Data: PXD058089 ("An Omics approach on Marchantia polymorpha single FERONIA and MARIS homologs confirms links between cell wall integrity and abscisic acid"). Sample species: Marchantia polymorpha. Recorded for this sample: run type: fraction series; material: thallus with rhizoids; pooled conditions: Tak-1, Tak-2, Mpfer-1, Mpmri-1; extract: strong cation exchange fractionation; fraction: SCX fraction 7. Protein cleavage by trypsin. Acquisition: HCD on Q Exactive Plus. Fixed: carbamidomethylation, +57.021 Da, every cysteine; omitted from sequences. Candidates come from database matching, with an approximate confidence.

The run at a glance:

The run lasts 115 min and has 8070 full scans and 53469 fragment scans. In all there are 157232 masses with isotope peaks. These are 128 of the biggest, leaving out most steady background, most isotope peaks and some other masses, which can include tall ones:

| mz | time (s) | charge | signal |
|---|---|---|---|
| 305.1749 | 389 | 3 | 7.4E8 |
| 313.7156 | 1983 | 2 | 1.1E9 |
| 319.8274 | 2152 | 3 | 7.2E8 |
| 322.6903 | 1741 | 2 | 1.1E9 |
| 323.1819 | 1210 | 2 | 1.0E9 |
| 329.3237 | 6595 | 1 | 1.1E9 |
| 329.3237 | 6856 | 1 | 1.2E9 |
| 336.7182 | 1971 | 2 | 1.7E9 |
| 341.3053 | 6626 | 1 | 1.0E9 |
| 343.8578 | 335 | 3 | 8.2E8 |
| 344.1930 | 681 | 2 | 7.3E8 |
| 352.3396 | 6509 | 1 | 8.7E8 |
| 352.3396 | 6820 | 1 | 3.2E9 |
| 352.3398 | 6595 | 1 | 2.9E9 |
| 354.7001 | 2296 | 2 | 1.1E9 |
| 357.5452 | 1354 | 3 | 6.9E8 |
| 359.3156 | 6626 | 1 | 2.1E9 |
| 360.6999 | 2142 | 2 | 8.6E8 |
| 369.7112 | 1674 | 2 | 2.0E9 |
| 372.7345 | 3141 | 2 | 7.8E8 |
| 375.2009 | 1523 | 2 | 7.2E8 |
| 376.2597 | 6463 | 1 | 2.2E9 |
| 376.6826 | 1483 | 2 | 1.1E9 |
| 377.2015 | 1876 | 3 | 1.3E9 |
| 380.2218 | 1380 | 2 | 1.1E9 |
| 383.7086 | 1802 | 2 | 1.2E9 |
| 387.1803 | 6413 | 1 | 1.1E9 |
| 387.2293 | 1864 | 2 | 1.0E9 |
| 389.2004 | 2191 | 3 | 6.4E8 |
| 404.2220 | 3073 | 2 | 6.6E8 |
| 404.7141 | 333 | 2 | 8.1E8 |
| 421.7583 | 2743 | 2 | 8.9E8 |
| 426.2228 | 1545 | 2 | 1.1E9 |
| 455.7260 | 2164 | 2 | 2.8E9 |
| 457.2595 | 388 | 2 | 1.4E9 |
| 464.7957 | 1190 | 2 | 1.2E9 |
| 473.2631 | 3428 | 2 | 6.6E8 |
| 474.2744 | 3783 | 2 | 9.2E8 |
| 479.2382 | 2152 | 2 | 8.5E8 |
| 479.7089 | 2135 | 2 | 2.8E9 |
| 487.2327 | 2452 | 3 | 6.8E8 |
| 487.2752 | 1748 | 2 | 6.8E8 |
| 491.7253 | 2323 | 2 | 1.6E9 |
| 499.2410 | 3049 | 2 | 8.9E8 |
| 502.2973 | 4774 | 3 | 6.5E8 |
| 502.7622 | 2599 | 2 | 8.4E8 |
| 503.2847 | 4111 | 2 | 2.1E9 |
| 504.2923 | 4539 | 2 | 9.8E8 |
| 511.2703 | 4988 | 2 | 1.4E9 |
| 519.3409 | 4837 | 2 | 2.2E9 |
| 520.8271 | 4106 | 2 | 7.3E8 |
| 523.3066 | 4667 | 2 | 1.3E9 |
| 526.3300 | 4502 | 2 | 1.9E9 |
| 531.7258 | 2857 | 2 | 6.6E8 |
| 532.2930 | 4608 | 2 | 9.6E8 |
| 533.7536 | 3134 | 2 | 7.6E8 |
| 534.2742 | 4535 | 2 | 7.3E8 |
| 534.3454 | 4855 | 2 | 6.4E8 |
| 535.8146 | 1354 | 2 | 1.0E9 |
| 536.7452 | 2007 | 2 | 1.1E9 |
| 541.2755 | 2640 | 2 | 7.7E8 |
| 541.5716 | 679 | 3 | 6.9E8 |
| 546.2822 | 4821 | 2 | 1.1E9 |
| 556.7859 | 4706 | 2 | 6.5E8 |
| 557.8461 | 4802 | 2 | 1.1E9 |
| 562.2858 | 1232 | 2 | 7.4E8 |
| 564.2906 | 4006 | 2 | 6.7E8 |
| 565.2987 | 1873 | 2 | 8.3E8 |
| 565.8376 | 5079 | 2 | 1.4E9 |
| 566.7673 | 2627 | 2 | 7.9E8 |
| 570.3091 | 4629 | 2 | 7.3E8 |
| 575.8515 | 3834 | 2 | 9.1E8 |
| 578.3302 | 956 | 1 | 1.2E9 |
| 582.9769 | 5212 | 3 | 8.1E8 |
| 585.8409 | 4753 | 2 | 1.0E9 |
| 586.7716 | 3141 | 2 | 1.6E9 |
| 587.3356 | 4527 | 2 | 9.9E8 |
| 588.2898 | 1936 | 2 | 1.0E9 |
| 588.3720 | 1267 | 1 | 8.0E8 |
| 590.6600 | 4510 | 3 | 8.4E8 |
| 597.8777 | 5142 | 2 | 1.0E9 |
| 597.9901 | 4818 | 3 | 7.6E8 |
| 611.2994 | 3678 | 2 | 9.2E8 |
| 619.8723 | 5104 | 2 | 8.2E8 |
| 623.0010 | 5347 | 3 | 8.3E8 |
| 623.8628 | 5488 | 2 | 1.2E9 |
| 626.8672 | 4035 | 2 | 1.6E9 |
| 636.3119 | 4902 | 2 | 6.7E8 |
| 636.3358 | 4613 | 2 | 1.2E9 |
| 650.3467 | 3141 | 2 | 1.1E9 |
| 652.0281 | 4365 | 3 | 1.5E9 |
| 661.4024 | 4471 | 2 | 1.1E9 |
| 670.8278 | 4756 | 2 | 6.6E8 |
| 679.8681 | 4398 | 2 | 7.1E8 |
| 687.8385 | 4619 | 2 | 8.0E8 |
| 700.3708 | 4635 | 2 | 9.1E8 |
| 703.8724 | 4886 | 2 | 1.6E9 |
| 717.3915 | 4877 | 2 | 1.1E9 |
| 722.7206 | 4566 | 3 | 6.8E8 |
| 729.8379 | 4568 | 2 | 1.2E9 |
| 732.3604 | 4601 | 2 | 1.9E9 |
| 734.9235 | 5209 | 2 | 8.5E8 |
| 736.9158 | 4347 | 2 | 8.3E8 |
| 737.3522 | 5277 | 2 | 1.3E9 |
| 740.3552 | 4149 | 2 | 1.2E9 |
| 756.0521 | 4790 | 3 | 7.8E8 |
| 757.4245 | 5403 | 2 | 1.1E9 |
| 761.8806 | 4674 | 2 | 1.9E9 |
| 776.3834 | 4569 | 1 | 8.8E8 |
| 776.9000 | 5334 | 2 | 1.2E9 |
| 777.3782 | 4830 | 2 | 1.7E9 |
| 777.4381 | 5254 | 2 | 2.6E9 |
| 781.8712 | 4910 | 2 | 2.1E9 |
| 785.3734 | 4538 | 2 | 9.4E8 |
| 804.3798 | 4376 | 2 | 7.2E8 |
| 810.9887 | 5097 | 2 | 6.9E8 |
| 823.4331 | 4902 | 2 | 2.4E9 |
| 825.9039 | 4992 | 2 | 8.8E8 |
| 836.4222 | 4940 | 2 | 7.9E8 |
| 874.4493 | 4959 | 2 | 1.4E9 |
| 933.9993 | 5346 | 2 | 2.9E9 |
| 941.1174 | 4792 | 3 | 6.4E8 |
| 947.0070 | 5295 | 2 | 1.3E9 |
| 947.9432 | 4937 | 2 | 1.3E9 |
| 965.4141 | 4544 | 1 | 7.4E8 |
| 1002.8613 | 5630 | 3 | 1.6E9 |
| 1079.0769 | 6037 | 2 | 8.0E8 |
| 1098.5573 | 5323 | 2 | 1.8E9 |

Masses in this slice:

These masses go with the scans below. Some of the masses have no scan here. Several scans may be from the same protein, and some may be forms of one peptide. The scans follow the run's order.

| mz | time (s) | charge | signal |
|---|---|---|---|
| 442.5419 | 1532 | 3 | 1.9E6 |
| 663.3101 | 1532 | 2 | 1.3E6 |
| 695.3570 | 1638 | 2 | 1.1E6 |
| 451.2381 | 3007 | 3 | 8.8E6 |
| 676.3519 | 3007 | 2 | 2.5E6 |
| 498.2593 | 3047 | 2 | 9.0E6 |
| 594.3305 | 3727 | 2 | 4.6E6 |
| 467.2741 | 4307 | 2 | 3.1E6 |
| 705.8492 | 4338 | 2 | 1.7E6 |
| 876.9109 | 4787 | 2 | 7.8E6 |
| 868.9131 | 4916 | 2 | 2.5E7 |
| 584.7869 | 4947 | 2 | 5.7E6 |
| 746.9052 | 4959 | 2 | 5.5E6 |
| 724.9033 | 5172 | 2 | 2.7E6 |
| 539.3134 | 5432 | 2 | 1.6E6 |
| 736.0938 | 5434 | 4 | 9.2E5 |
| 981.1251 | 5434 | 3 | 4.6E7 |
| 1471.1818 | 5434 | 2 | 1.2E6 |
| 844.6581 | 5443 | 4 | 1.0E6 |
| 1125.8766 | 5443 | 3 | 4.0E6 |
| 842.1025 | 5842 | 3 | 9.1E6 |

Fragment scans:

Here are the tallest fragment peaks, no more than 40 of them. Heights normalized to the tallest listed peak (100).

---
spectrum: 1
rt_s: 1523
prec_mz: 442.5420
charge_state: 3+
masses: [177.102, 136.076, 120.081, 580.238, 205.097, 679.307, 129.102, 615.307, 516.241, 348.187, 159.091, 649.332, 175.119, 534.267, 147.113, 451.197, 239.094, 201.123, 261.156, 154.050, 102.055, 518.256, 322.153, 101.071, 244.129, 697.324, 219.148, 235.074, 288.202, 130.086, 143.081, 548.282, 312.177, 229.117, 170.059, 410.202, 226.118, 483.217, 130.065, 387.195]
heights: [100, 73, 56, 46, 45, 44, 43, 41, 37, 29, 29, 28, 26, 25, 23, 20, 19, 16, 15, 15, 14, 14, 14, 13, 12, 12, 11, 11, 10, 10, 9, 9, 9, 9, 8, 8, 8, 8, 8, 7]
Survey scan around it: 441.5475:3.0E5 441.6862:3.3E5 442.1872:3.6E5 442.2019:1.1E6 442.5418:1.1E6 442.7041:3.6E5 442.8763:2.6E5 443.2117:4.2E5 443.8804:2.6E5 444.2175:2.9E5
Matched peaks: y1 +K at 147.113, y2 +N at 261.156, y3 +S at 348.187, y4 +W at 534.267, y5 +Y at 697.324, b2 +KD at 244.129, y1-H2O at 129.102, y1-NH3 at 130.086, b2-H2O at 226.118, b4-H2O at 483.217, immonium Q at 101.071, immonium E at 102.055, immonium Y at 136.076, immonium W at 159.091
ID: KDQEQYWSNK
ID confidence: 99%
Lower-ranked matches: none in contention
From: ABC transporter domain-containing protein (AXG93_4413s1090, A0A176W398)

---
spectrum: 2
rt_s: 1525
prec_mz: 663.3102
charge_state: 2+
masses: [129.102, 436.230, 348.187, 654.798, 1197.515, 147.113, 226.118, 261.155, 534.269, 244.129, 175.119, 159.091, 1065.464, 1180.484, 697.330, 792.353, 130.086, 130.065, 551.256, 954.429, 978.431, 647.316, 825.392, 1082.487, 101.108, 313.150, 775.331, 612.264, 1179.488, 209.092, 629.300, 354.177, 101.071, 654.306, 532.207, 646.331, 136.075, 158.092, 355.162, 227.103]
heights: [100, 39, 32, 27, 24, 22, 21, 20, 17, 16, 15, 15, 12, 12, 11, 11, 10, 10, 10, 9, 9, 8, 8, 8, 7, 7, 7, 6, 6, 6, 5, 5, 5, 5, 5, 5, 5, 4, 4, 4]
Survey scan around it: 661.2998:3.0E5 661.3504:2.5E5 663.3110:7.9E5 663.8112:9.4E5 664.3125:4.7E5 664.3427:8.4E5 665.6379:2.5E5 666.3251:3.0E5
Same neutral mass as scan 1, in a different charge state and at about the same time. Shared peaks include that scan's b2, y1, y2, y3, y4 and y5.
Matched peaks: y1 +K at 147.113, y2 +N at 261.155, y3 +S at 348.187, y4 +W at 534.269, y5 +Y at 697.330, y6 +Q at 825.392, y7 +E at 954.429, y8 +Q at 1082.487, y9 +D at 1197.515, b2 +KD at 244.129, b6 at 792.353, b7 +W at 978.431, b8 +S at 1065.464, y1-H2O at 129.102, y1-NH3 at 130.086, y9-NH3 at 1180.484, b2-H2O at 226.118, b2-NH3 at 227.103, b3-H2O at 354.177, b3-NH3 at 355.162, b5-NH3 at 612.264, b6-NH3 at 775.331, a1 at 101.108, p-H2O++ at 654.306, p-NH3++ at 654.798, immonium Q at 101.071, immonium Y at 136.075, immonium W at 159.091
ID: KDQEQYWSNK
ID confidence: 99%
Lower-ranked matches: none in contention
From: ABC transporter domain-containing protein (AXG93_4413s1090, A0A176W398)

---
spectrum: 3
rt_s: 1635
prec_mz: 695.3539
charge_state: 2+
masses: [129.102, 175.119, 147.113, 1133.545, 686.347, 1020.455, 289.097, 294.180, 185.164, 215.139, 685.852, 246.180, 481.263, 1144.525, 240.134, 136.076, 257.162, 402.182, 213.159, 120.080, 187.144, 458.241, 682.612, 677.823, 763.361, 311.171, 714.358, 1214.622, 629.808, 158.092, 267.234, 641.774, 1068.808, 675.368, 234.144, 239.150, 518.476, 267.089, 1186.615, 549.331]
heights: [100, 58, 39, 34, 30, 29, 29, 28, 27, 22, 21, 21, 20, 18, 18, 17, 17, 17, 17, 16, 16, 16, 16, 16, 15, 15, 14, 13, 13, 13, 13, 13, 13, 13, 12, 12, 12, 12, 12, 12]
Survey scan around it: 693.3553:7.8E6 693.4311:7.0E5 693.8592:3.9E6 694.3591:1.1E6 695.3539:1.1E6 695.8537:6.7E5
Matched peaks: nothing assigned
ID: no confident match

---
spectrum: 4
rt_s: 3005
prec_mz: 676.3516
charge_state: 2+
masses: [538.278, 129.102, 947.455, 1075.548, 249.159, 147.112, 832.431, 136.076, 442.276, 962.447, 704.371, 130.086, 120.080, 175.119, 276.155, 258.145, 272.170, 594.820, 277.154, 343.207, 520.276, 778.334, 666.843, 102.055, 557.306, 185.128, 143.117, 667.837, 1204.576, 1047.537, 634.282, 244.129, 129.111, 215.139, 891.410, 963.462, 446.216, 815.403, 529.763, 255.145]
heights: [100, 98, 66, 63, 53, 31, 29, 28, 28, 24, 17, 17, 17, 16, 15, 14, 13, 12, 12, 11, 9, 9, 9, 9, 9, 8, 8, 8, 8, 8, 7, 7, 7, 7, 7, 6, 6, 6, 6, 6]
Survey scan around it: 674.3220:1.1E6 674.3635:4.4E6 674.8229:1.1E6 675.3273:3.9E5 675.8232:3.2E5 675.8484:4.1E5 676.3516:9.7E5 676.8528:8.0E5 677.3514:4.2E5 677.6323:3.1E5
Matched peaks: y1 +R at 175.119, y2 +P at 272.170, y3 +A at 343.207, y4 +V at 442.276, y5 +D at 557.306, y6 +F at 704.371, y7 +Q at 832.431, y8 +D at 947.455, y9 +K at 1075.548, y9++ at 538.278, y10++ +I at 594.820, b2 +YI at 277.154, b4 +KD at 520.276, y2-NH3 at 255.145, y7-NH3 at 815.403, y9-NH3++ at 529.763, a2 at 249.159, p-NH3++ at 667.837, internal KD at 244.129, immonium F at 120.080, immonium R at 129.111, immonium Y at 136.076
ID: YIKDQFDVAPR
ID confidence: 99%
Lower-ranked matches: none in contention
From: Alpha-mannosidase (Mp_4g13950, A0AAF6B9P5)

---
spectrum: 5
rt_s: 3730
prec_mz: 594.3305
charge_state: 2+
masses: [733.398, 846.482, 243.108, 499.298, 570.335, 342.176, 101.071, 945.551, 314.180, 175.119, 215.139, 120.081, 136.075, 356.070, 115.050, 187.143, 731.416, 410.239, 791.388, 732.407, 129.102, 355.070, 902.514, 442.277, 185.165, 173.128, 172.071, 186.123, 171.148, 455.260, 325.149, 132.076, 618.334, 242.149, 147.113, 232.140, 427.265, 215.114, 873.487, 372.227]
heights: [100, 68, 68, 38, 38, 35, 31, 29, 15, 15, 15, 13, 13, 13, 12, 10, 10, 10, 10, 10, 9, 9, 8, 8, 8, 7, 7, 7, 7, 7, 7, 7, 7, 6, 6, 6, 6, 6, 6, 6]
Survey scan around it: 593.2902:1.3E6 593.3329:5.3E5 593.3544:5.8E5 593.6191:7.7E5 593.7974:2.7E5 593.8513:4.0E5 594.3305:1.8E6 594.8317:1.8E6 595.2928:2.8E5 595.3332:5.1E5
Matched peaks: y1 +R at 175.119, y2 +G at 232.140, y4 +PL at 442.277, y5 +G at 499.298, y6 +A at 570.335, y7 +Y at 733.398, y8 +I at 846.482, y9 +V at 945.551, b2 +GG at 115.050, b3 +Q at 243.108, b4 +V at 342.176, b5 +I at 455.260, b4-NH3 at 325.149, a3 at 215.114, a4 at 314.180, a5 at 427.265, immonium Q at 101.071, immonium Y at 136.075
ID: GGQVIYAGPLGR
ID confidence: 99%
Lower-ranked matches: none in contention
From: ABC transporter domain-containing protein (AXG93_4413s1090, A0A176W398)

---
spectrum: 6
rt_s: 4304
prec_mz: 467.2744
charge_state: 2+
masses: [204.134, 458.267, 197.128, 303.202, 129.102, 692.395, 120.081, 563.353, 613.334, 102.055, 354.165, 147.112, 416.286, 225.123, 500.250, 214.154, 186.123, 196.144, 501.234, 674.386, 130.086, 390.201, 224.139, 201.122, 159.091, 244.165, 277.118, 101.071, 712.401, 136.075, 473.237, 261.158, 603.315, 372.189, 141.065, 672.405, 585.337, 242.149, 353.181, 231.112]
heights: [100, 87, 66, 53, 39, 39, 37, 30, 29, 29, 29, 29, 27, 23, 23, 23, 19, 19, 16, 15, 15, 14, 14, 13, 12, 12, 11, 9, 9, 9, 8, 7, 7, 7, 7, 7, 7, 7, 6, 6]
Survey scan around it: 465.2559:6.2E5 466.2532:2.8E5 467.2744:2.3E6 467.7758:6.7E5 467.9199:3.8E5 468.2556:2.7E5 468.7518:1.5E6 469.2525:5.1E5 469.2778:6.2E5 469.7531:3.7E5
Matched peaks: y1 +K at 147.112, y2 +G at 204.134, y3 +V at 303.202, y4 +L at 416.286, y5 +F at 563.353, y6 +E at 692.395, b2 +QL at 242.149, y1-H2O at 129.102, y1-NH3 at 130.086, y2-H2O at 186.123, y6-H2O at 674.386, b2-H2O at 224.139, b2-NH3 at 225.123, b3-H2O at 353.181, b3-NH3 at 354.165, b4-H2O at 500.250, b4-NH3 at 501.234, b5-H2O at 613.334, b6-H2O at 712.401, a1 at 101.071, a2 at 214.154, p-H2O++ at 458.267, internal FL at 261.158, internal EF at 277.118, internal LEF-H2O at 372.189, internal LEF at 390.201, immonium E at 102.055, immonium F at 120.081
ID: QLEFLVGK
ID confidence: 99%
Lower-ranked matches: none in contention
From: Alpha-mannosidase (Mp_4g13950, A0AAF6B9P5)

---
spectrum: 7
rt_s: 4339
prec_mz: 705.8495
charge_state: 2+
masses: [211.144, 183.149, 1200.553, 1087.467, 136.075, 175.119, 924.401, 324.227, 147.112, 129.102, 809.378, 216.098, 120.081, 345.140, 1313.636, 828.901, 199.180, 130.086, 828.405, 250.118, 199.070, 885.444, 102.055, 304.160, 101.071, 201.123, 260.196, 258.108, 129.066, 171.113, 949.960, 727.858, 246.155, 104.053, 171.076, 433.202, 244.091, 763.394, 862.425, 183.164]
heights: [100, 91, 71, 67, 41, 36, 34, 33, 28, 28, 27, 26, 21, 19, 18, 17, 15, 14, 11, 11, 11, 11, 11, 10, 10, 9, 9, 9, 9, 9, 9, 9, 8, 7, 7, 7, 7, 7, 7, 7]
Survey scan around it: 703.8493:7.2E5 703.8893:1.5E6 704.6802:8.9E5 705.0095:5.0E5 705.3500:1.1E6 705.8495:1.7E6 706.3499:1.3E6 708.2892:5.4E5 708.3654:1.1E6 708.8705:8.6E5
Matched peaks: y1 +R at 175.119, y2 +E at 304.160, y3 +E at 433.202, y6 +YNV at 809.378, y7 +D at 924.401, y8 +Y at 1087.467, y9 +L at 1200.553, y10 +L at 1313.636, b2 +PL at 211.144, b3 +L at 324.227, a2 at 183.149, immonium E at 102.055, immonium Y at 136.075
ID: PLLYDYNVEER
ID confidence: 99%
Lower-ranked matches: none in contention
From: Alpha-mannosidase (Mp_4g13950, A0AAF6B9P5)

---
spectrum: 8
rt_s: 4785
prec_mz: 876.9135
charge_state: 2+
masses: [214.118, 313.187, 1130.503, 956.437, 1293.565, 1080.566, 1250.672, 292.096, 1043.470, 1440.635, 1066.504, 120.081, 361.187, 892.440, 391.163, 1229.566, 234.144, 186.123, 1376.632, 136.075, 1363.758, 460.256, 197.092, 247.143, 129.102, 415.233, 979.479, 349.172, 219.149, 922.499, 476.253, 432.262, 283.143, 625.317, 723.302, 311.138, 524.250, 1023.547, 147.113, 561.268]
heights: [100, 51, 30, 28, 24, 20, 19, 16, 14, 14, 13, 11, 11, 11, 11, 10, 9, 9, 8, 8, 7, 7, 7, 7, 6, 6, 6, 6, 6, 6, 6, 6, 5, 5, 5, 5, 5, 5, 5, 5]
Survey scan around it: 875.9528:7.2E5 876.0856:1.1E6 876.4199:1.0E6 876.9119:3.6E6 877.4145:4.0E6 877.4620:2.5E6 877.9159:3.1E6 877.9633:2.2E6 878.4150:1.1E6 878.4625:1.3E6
Matched peaks: y1 +K at 147.113, y2 +S at 234.144, y3 +D at 349.172, y5 +YL at 625.317, y8 +PSM(+15.99) at 956.437, y9 +S at 1043.470, y10 +S at 1130.503, y11 +Y at 1293.565, y12 +F at 1440.635, b2 +VN at 214.118, b3 +V at 313.187, b4 +F at 460.256, y1-H2O at 129.102, y8-CH4SO at 892.440, y10-CH4SO at 1066.504, y11-CH4SO at 1229.566, y12-CH4SO at 1376.632, b2-NH3 at 197.092, a2 at 186.123, a4 at 432.262, internal VF-CO at 219.149, internal VF at 247.143, internal FY-CO at 283.143, internal FY at 311.138, internal NVF at 361.187, internal NVFY at 524.250, internal PSM(+15.99)YLD at 723.302, immonium F at 120.081, immonium Y at 136.075
ID: VNVFYSSPSM(+15.99)YLDSK
ID confidence: 99%
Lower-ranked matches: none in contention
From: Alpha-mannosidase (Mp_4g13950, A0AAF6B9P5)
Likely also present: SGM(+15.99)VLGLGTGSTAAFAVAK (2+, m/z 877.46): b3 at 292.096, b4 at 391.163, b6 at 561.268, y10 at 922.499, y11 at 1023.547, y12 at 1080.566, y14 at 1250.672, y15 at 1363.758

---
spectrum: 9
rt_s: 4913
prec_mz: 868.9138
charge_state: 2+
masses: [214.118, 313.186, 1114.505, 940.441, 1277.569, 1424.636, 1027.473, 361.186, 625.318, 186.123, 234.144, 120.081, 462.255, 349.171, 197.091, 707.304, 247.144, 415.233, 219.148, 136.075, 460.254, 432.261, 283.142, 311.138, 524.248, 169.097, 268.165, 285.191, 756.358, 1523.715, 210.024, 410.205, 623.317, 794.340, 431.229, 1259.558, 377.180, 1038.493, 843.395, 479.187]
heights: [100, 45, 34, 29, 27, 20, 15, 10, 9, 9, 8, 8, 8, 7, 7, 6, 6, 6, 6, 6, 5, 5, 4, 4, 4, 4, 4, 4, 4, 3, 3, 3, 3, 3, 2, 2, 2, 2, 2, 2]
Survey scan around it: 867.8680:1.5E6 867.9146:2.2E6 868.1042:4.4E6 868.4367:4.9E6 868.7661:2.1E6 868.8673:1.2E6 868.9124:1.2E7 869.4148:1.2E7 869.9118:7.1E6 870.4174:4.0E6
Compared with scan 8, this peptide measures about 16.00 Da lighter. Recurring here: that scan's b2, b3, b4, y2, y3 and y5. Shifted by that mass: that scan's y8 to 940.441, y9 to 1027.473, y10 to 1114.505, y11 to 1277.569, y12 to 1424.636.
Matched peaks: y2 +SK at 234.144, y3 +D at 349.171, y4 +L at 462.255, y5 +Y at 625.318, y6 +M at 756.358, y7 +S at 843.395, y8 +P at 940.441, y9 +S at 1027.473, y10 +S at 1114.505, y11 +Y at 1277.569, y12 +F at 1424.636, y13 +V at 1523.715, b2 +VN at 214.118, b3 +V at 313.186, b4 +F at 460.254, b5 +Y at 623.317, y11-H2O at 1259.558, b2-NH3 at 197.091, a2 at 186.123, a3 at 285.191, a4 at 432.261, internal VF-CO at 219.148, internal VF at 247.144, internal FY-CO at 283.142, internal FY at 311.138, internal NVF at 361.186, internal VFY at 410.205, internal NVFY at 524.248, internal PSMYLD at 707.304, immonium F at 120.081, immonium Y at 136.075
ID: VNVFYSSPSMYLDSK
ID confidence: 99%
Lower-ranked matches: none in contention
From: Alpha-mannosidase (Mp_4g13950, A0AAF6B9P5)

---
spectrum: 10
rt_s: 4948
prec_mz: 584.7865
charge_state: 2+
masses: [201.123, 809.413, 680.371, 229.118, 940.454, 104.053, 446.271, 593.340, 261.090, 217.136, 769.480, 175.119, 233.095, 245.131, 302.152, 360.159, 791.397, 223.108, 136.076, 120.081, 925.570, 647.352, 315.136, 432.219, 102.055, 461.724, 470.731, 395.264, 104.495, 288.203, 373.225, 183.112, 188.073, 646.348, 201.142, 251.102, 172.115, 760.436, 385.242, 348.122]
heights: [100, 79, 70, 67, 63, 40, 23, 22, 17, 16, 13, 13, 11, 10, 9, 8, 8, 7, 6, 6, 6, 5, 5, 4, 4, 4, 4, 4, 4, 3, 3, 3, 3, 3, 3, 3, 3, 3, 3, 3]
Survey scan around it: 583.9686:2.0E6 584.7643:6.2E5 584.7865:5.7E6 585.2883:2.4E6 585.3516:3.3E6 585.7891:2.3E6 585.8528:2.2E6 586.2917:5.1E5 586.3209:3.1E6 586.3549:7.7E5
Matched peaks: y1 +R at 175.119, y2 +L at 288.203, y4 +GT at 446.271, y5 +F at 593.340, y6 +S at 680.371, y7 +E at 809.413, y8 +M at 940.454, y8++ at 470.731, b2 +DL at 229.118, b3 +M at 360.159, y7-H2O at 791.397, y8-H2O++ at 461.724, a2 at 201.123, internal LM-CO at 217.136, internal ME-CO at 233.095, internal LM at 245.131, internal ME at 261.090, internal MES at 348.122, immonium E at 102.055, immonium M at 104.053, immonium F at 120.081
ID: DLMESFGTLR
ID confidence: 99%
Lower-ranked matches: none in contention
From: t-SNARE coiled-coil homology domain-containing protein (Mp_6g00050, A0AAF6BLX3)

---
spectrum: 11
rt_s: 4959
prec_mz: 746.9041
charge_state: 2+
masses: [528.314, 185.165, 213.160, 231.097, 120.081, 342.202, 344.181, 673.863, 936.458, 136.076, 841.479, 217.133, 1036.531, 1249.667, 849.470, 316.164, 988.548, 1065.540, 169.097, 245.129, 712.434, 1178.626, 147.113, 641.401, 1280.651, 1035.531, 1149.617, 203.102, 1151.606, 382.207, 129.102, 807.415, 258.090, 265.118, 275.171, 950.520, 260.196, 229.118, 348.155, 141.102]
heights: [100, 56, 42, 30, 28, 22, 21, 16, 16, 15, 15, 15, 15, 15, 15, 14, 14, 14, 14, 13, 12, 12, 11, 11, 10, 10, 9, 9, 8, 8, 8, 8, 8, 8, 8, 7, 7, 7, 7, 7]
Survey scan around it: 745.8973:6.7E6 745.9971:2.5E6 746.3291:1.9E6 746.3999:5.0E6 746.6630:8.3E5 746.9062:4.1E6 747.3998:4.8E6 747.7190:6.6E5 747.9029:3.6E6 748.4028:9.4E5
Matched peaks: y1 +K at 147.113, y2 +Q at 275.171, y5 +PGV at 528.314, y6 +I at 641.401, y7 +A at 712.434, y8 +E at 841.479, y9 +F at 988.548, y10 +Y at 1151.606, y11 +E at 1280.651, b2 +LV at 213.160, b3 +E at 342.202, y1-H2O at 129.102, a2 at 185.165, internal VE at 229.118, internal FEA at 348.155, internal PGVQ at 382.207, immonium F at 120.081, immonium Y at 136.076
ID: LVEYFEAIPGVQK
ID confidence: 99%
Lower-ranked matches: none in contention
From: ABC transporter domain-containing protein (AXG93_4413s1090, A0A176W398)

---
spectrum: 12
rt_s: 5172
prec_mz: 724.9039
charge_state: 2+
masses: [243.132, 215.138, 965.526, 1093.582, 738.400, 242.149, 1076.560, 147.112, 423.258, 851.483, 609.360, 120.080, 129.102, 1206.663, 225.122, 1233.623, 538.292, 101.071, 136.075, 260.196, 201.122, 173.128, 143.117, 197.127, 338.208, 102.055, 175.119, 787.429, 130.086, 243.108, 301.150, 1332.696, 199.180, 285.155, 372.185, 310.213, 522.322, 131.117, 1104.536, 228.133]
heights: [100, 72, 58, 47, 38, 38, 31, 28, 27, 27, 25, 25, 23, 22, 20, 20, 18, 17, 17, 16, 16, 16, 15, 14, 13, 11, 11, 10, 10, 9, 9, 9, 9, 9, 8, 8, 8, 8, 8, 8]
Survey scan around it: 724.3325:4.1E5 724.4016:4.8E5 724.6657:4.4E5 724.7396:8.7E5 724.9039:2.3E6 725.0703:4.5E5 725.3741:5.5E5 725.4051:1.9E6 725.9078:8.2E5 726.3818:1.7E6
Matched peaks: y1 +K at 147.112, y2 +L at 260.196, y3 +Y at 423.258, y4 +V at 522.322, y5 +S at 609.360, y6 +E at 738.400, y7 +L at 851.483, y8 +N at 965.526, y9 +Q at 1093.582, y10 +I at 1206.663, b2 +EL at 243.132, y1-H2O at 129.102, y1-NH3 at 130.086, y9-NH3 at 1076.560, y9-H2O++ at 538.292, b2-H2O at 225.122, b3-H2O at 338.208, a1 at 102.055, a2 at 215.138, internal NL at 228.133, internal IQ at 242.149, internal QN at 243.108, immonium Q at 101.071, immonium Y at 136.075
ID: ELIQNLESVYLK
ID confidence: 99%
Lower-ranked matches: none in contention
From: Iron hydrogenase small subunit domain-containing protein (AXG93_4548s1150, A0A176W8K2)

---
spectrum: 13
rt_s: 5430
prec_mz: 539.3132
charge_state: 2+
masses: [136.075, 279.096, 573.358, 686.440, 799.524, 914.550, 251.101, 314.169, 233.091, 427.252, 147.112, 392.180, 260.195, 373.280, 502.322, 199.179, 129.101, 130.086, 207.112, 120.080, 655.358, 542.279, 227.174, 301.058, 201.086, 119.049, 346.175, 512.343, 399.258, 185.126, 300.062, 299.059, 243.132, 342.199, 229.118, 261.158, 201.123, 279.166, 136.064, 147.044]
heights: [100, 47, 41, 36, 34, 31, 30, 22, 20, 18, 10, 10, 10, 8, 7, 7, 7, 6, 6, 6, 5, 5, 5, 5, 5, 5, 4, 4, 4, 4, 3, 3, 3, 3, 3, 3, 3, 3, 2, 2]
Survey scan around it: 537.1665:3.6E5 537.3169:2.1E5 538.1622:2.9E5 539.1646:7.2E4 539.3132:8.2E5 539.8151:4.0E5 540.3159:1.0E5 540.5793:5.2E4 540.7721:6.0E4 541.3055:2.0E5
Matched peaks: y1 +K at 147.112, y2 +I at 260.195, y3 +L at 373.280, y4 +E at 502.322, y5 +A at 573.358, y6 +L at 686.440, y7 +L at 799.524, y8 +D at 914.550, b2 +YD at 279.096, b3 +L at 392.180, y1-H2O at 129.101, y1-NH3 at 130.086, a2 at 251.101, internal LA at 185.126, internal LL-CO at 199.179, internal AE at 201.086, internal DL-CO at 201.123, internal LL at 227.174, internal DL at 229.118, internal EL at 243.132, internal LAE at 314.169, internal DLL at 342.199, internal LLAE at 427.252, immonium Y at 136.075
ID: YDLLAELIK
ID confidence: 99%
Lower-ranked matches: none in contention
From: ABC transporter domain-containing protein (AXG93_4413s1090, A0A176W398)

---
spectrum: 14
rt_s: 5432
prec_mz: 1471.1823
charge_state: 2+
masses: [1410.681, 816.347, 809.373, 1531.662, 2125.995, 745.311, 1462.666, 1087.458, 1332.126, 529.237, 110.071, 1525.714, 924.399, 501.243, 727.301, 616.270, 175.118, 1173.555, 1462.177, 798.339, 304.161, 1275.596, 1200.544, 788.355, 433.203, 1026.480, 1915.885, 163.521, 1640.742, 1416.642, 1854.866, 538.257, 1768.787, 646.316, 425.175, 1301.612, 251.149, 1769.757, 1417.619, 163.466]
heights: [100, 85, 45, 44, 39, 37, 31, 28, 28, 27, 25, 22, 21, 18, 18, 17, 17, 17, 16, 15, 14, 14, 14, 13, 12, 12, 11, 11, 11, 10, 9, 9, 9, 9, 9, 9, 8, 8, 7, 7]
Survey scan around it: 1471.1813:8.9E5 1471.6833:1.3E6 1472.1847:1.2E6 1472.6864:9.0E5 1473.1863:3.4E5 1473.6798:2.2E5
Compared with scan 7, this peptide measures about 1530.67 Da heavier. Recurring here: scan 7's y1, y2, y3, y6, y7, y8 and y9. Shifted by that mass: that scan's b3 to 1854.866 (b16 here).
Matched peaks: y1 +R at 175.118, y2 +E at 304.161, y3 +E at 433.203, y5 +NV at 646.316, y6 +Y at 809.373, y7 +D at 924.399, y8 +Y at 1087.458, y9 +L at 1200.544, y11 +PL at 1410.681, y12 +D at 1525.714, y13 +D at 1640.742, y14 +Q at 1768.787, y15 +F at 1915.885, y17 +PL at 2125.995, y21++ at 1275.596, y22++ +I at 1332.126, b4 at 529.237, b5 +S at 616.270, b6 +E at 745.311, b7 +A at 816.347, b9 +PL at 1026.480, b10 +F at 1173.555, b11 +Q at 1301.612, b12 +D at 1416.642, b13 +D at 1531.662, b16 +PLL at 1854.866, b6-H2O at 727.301, b7-H2O at 798.339, a4 at 501.243, a7 at 788.355, p-H2O++ at 1462.177, p-NH3++ at 1462.666, internal IH at 251.149, internal HSEA at 425.175, immonium H at 110.071
ID: YDIHSEAPLFQDDPLLYDYNVEER
ID confidence: 99%
Lower-ranked matches: none in contention
From: Alpha-mannosidase (Mp_4g13950, A0AAF6B9P5)

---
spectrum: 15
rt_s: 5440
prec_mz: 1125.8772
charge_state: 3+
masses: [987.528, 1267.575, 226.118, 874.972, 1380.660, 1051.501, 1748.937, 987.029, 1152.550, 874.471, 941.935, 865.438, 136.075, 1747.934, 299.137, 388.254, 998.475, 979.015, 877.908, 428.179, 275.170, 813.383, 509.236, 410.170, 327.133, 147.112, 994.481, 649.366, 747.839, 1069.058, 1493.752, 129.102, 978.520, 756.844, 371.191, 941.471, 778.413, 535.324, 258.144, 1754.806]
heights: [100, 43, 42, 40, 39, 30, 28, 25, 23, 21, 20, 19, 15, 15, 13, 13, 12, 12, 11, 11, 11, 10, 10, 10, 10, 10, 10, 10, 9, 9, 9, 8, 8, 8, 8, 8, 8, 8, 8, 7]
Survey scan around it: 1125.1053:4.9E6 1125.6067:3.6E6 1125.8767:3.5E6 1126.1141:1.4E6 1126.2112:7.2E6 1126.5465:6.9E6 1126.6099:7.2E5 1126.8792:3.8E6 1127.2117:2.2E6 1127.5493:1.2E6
Matched peaks: y1 +K at 147.112, y2 +Q at 275.170, y3 +L at 388.254, y4 +F at 535.324, y5 +N at 649.366, y6 +E at 778.413, y7 +S at 865.438, y8 +E at 994.481, y9 +G at 1051.501, y10 +T at 1152.550, y11 +D at 1267.575, y12 +I at 1380.660, y13 +I at 1493.752, b2 +YY at 327.133, b3 +T at 428.179, b7 at 813.383, b8 +K at 941.471, b13++ at 756.844, b15 +LE at 1754.806, b15++ at 877.908, b16++ +Q at 941.935, b17++ +I at 998.475, y1-H2O at 129.102, y2-NH3 at 258.144, b3-H2O at 410.170, b4-H2O at 509.236, b13-H2O++ at 747.839, a2 at 299.137, internal LEQ at 371.191, immonium Y at 136.075
ID: YYTVTGQKPDEETLEQIIDTGESENFLQK
ID confidence: 99%
Lower-ranked matches: none in contention
From: t-SNARE coiled-coil homology domain-containing protein (Mp_6g00050, A0AAF6BLX3)

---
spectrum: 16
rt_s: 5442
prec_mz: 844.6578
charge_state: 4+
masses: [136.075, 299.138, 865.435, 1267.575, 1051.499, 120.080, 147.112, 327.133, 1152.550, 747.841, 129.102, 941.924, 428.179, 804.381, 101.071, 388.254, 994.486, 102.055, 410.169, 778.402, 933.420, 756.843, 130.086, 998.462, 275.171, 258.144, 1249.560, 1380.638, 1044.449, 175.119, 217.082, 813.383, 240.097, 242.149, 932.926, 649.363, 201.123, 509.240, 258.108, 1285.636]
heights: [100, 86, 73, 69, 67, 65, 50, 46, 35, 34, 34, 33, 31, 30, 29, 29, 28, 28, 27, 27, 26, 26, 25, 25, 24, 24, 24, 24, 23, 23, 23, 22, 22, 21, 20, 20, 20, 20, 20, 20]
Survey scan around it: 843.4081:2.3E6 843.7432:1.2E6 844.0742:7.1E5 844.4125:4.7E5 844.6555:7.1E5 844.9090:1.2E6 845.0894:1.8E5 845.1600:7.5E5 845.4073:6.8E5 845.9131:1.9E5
The same neutral mass as scan 15, in a different charge state and at about the same time. Recurring here: scan 15's y3, y5, y6, y7, y8, y9, y10 and y11.
Matched peaks: y1 +K at 147.112, y2 +Q at 275.171, y3 +L at 388.254, y5 +NF at 649.363, y6 +E at 778.402, y7 +S at 865.435, y8 +E at 994.486, y9 +G at 1051.499, y10 +T at 1152.550, y11 +D at 1267.575, b2 +YY at 327.133, b3 +T at 428.179, b7 at 813.383, b13++ at 756.843, b16++ +LEQ at 941.924, y1-H2O at 129.102, y1-NH3 at 130.086, y2-NH3 at 258.144, y11-H2O at 1249.560, b3-H2O at 410.169, b4-H2O at 509.240, b13-H2O++ at 747.841, b14-H2O++ at 804.381, b16-H2O++ at 932.926, b16-NH3++ at 933.420, a2 at 299.138, internal TV at 201.123, internal DT at 217.082, internal EQ-H2O at 240.097, internal QI at 242.149, internal EQ at 258.108, immonium Q at 101.071, immonium E at 102.055, immonium F at 120.080, immonium Y at 136.075
ID: YYTVTGQKPDEETLEQIIDTGESENFLQK
ID confidence: 99%
Lower-ranked matches: none in contention
From: t-SNARE coiled-coil homology domain-containing protein (Mp_6g00050, A0AAF6BLX3)

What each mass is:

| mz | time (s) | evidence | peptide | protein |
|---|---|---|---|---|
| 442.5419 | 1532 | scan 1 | KDQEQYWSNK | ABC transporter domain-containing protein (A0A176W398) |
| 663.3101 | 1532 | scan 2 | KDQEQYWSNK | ABC transporter domain-containing protein (A0A176W398) |
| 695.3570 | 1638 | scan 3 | unlabelled | - |
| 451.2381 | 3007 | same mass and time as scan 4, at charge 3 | YIKDQFDVAPR | Alpha-mannosidase (A0AAF6B9P5) |
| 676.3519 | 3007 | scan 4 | YIKDQFDVAPR | Alpha-mannosidase (A0AAF6B9P5) |
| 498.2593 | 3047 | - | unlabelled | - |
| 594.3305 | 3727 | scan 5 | GGQVIYAGPLGR | ABC transporter domain-containing protein (A0A176W398) |
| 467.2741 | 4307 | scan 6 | QLEFLVGK | Alpha-mannosidase (A0AAF6B9P5) |
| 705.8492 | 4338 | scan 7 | PLLYDYNVEER | Alpha-mannosidase (A0AAF6B9P5) |
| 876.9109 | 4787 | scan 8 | VNVFYSSPSM(+15.99)YLDSK | Alpha-mannosidase (A0AAF6B9P5) |
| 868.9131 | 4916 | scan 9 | VNVFYSSPSMYLDSK | Alpha-mannosidase (A0AAF6B9P5) |
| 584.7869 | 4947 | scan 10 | DLMESFGTLR | t-SNARE coiled-coil homology domain-containing protein (A0AAF6BLX3) |
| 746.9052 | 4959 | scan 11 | LVEYFEAIPGVQK | ABC transporter domain-containing protein (A0A176W398) |
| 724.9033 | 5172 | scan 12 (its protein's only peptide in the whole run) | ELIQNLESVYLK | Iron hydrogenase small subunit domain-containing protein (A0A176W8K2) (rests on one peptide) |
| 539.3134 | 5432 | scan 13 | YDLLAELIK | ABC transporter domain-containing protein (A0A176W398) |
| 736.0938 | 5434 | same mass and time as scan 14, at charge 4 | YDIHSEAPLFQDDPLLYDYNVEER | Alpha-mannosidase (A0AAF6B9P5) |
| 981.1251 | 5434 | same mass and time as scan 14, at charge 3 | YDIHSEAPLFQDDPLLYDYNVEER | Alpha-mannosidase (A0AAF6B9P5) |
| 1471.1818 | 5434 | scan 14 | YDIHSEAPLFQDDPLLYDYNVEER | Alpha-mannosidase (A0AAF6B9P5) |
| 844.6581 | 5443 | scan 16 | YYTVTGQKPDEETLEQIIDTGESENFLQK | t-SNARE coiled-coil homology domain-containing protein (A0AAF6BLX3) |
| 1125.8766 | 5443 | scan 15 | YYTVTGQKPDEETLEQIIDTGESENFLQK | t-SNARE coiled-coil homology domain-containing protein (A0AAF6BLX3) |
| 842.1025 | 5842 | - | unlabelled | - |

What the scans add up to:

- Scans 1, 2, 5, 11 and 13: 4 peptides of ABC transporter domain-containing protein (AXG93_4413s1090, A0A176W398). These scans cover residues 299-307, 493-502, 1166-1177 and 1182-1194 of its 1539 residues.
- Scans 4, 6, 7, 8, 9 and 14: 5 peptides of Alpha-mannosidase (Mp_4g13950, A0AAF6B9P5). These scans cover residues 174-184, 263-286, 339-353 and 404-411 of its 1063 residues.
- Scans 10, 15 and 16: 2 peptides of t-SNARE coiled-coil homology domain-containing protein (Mp_6g00050, A0AAF6BLX3). These scans cover residues 143-152 and 167-195 of its 306 residues.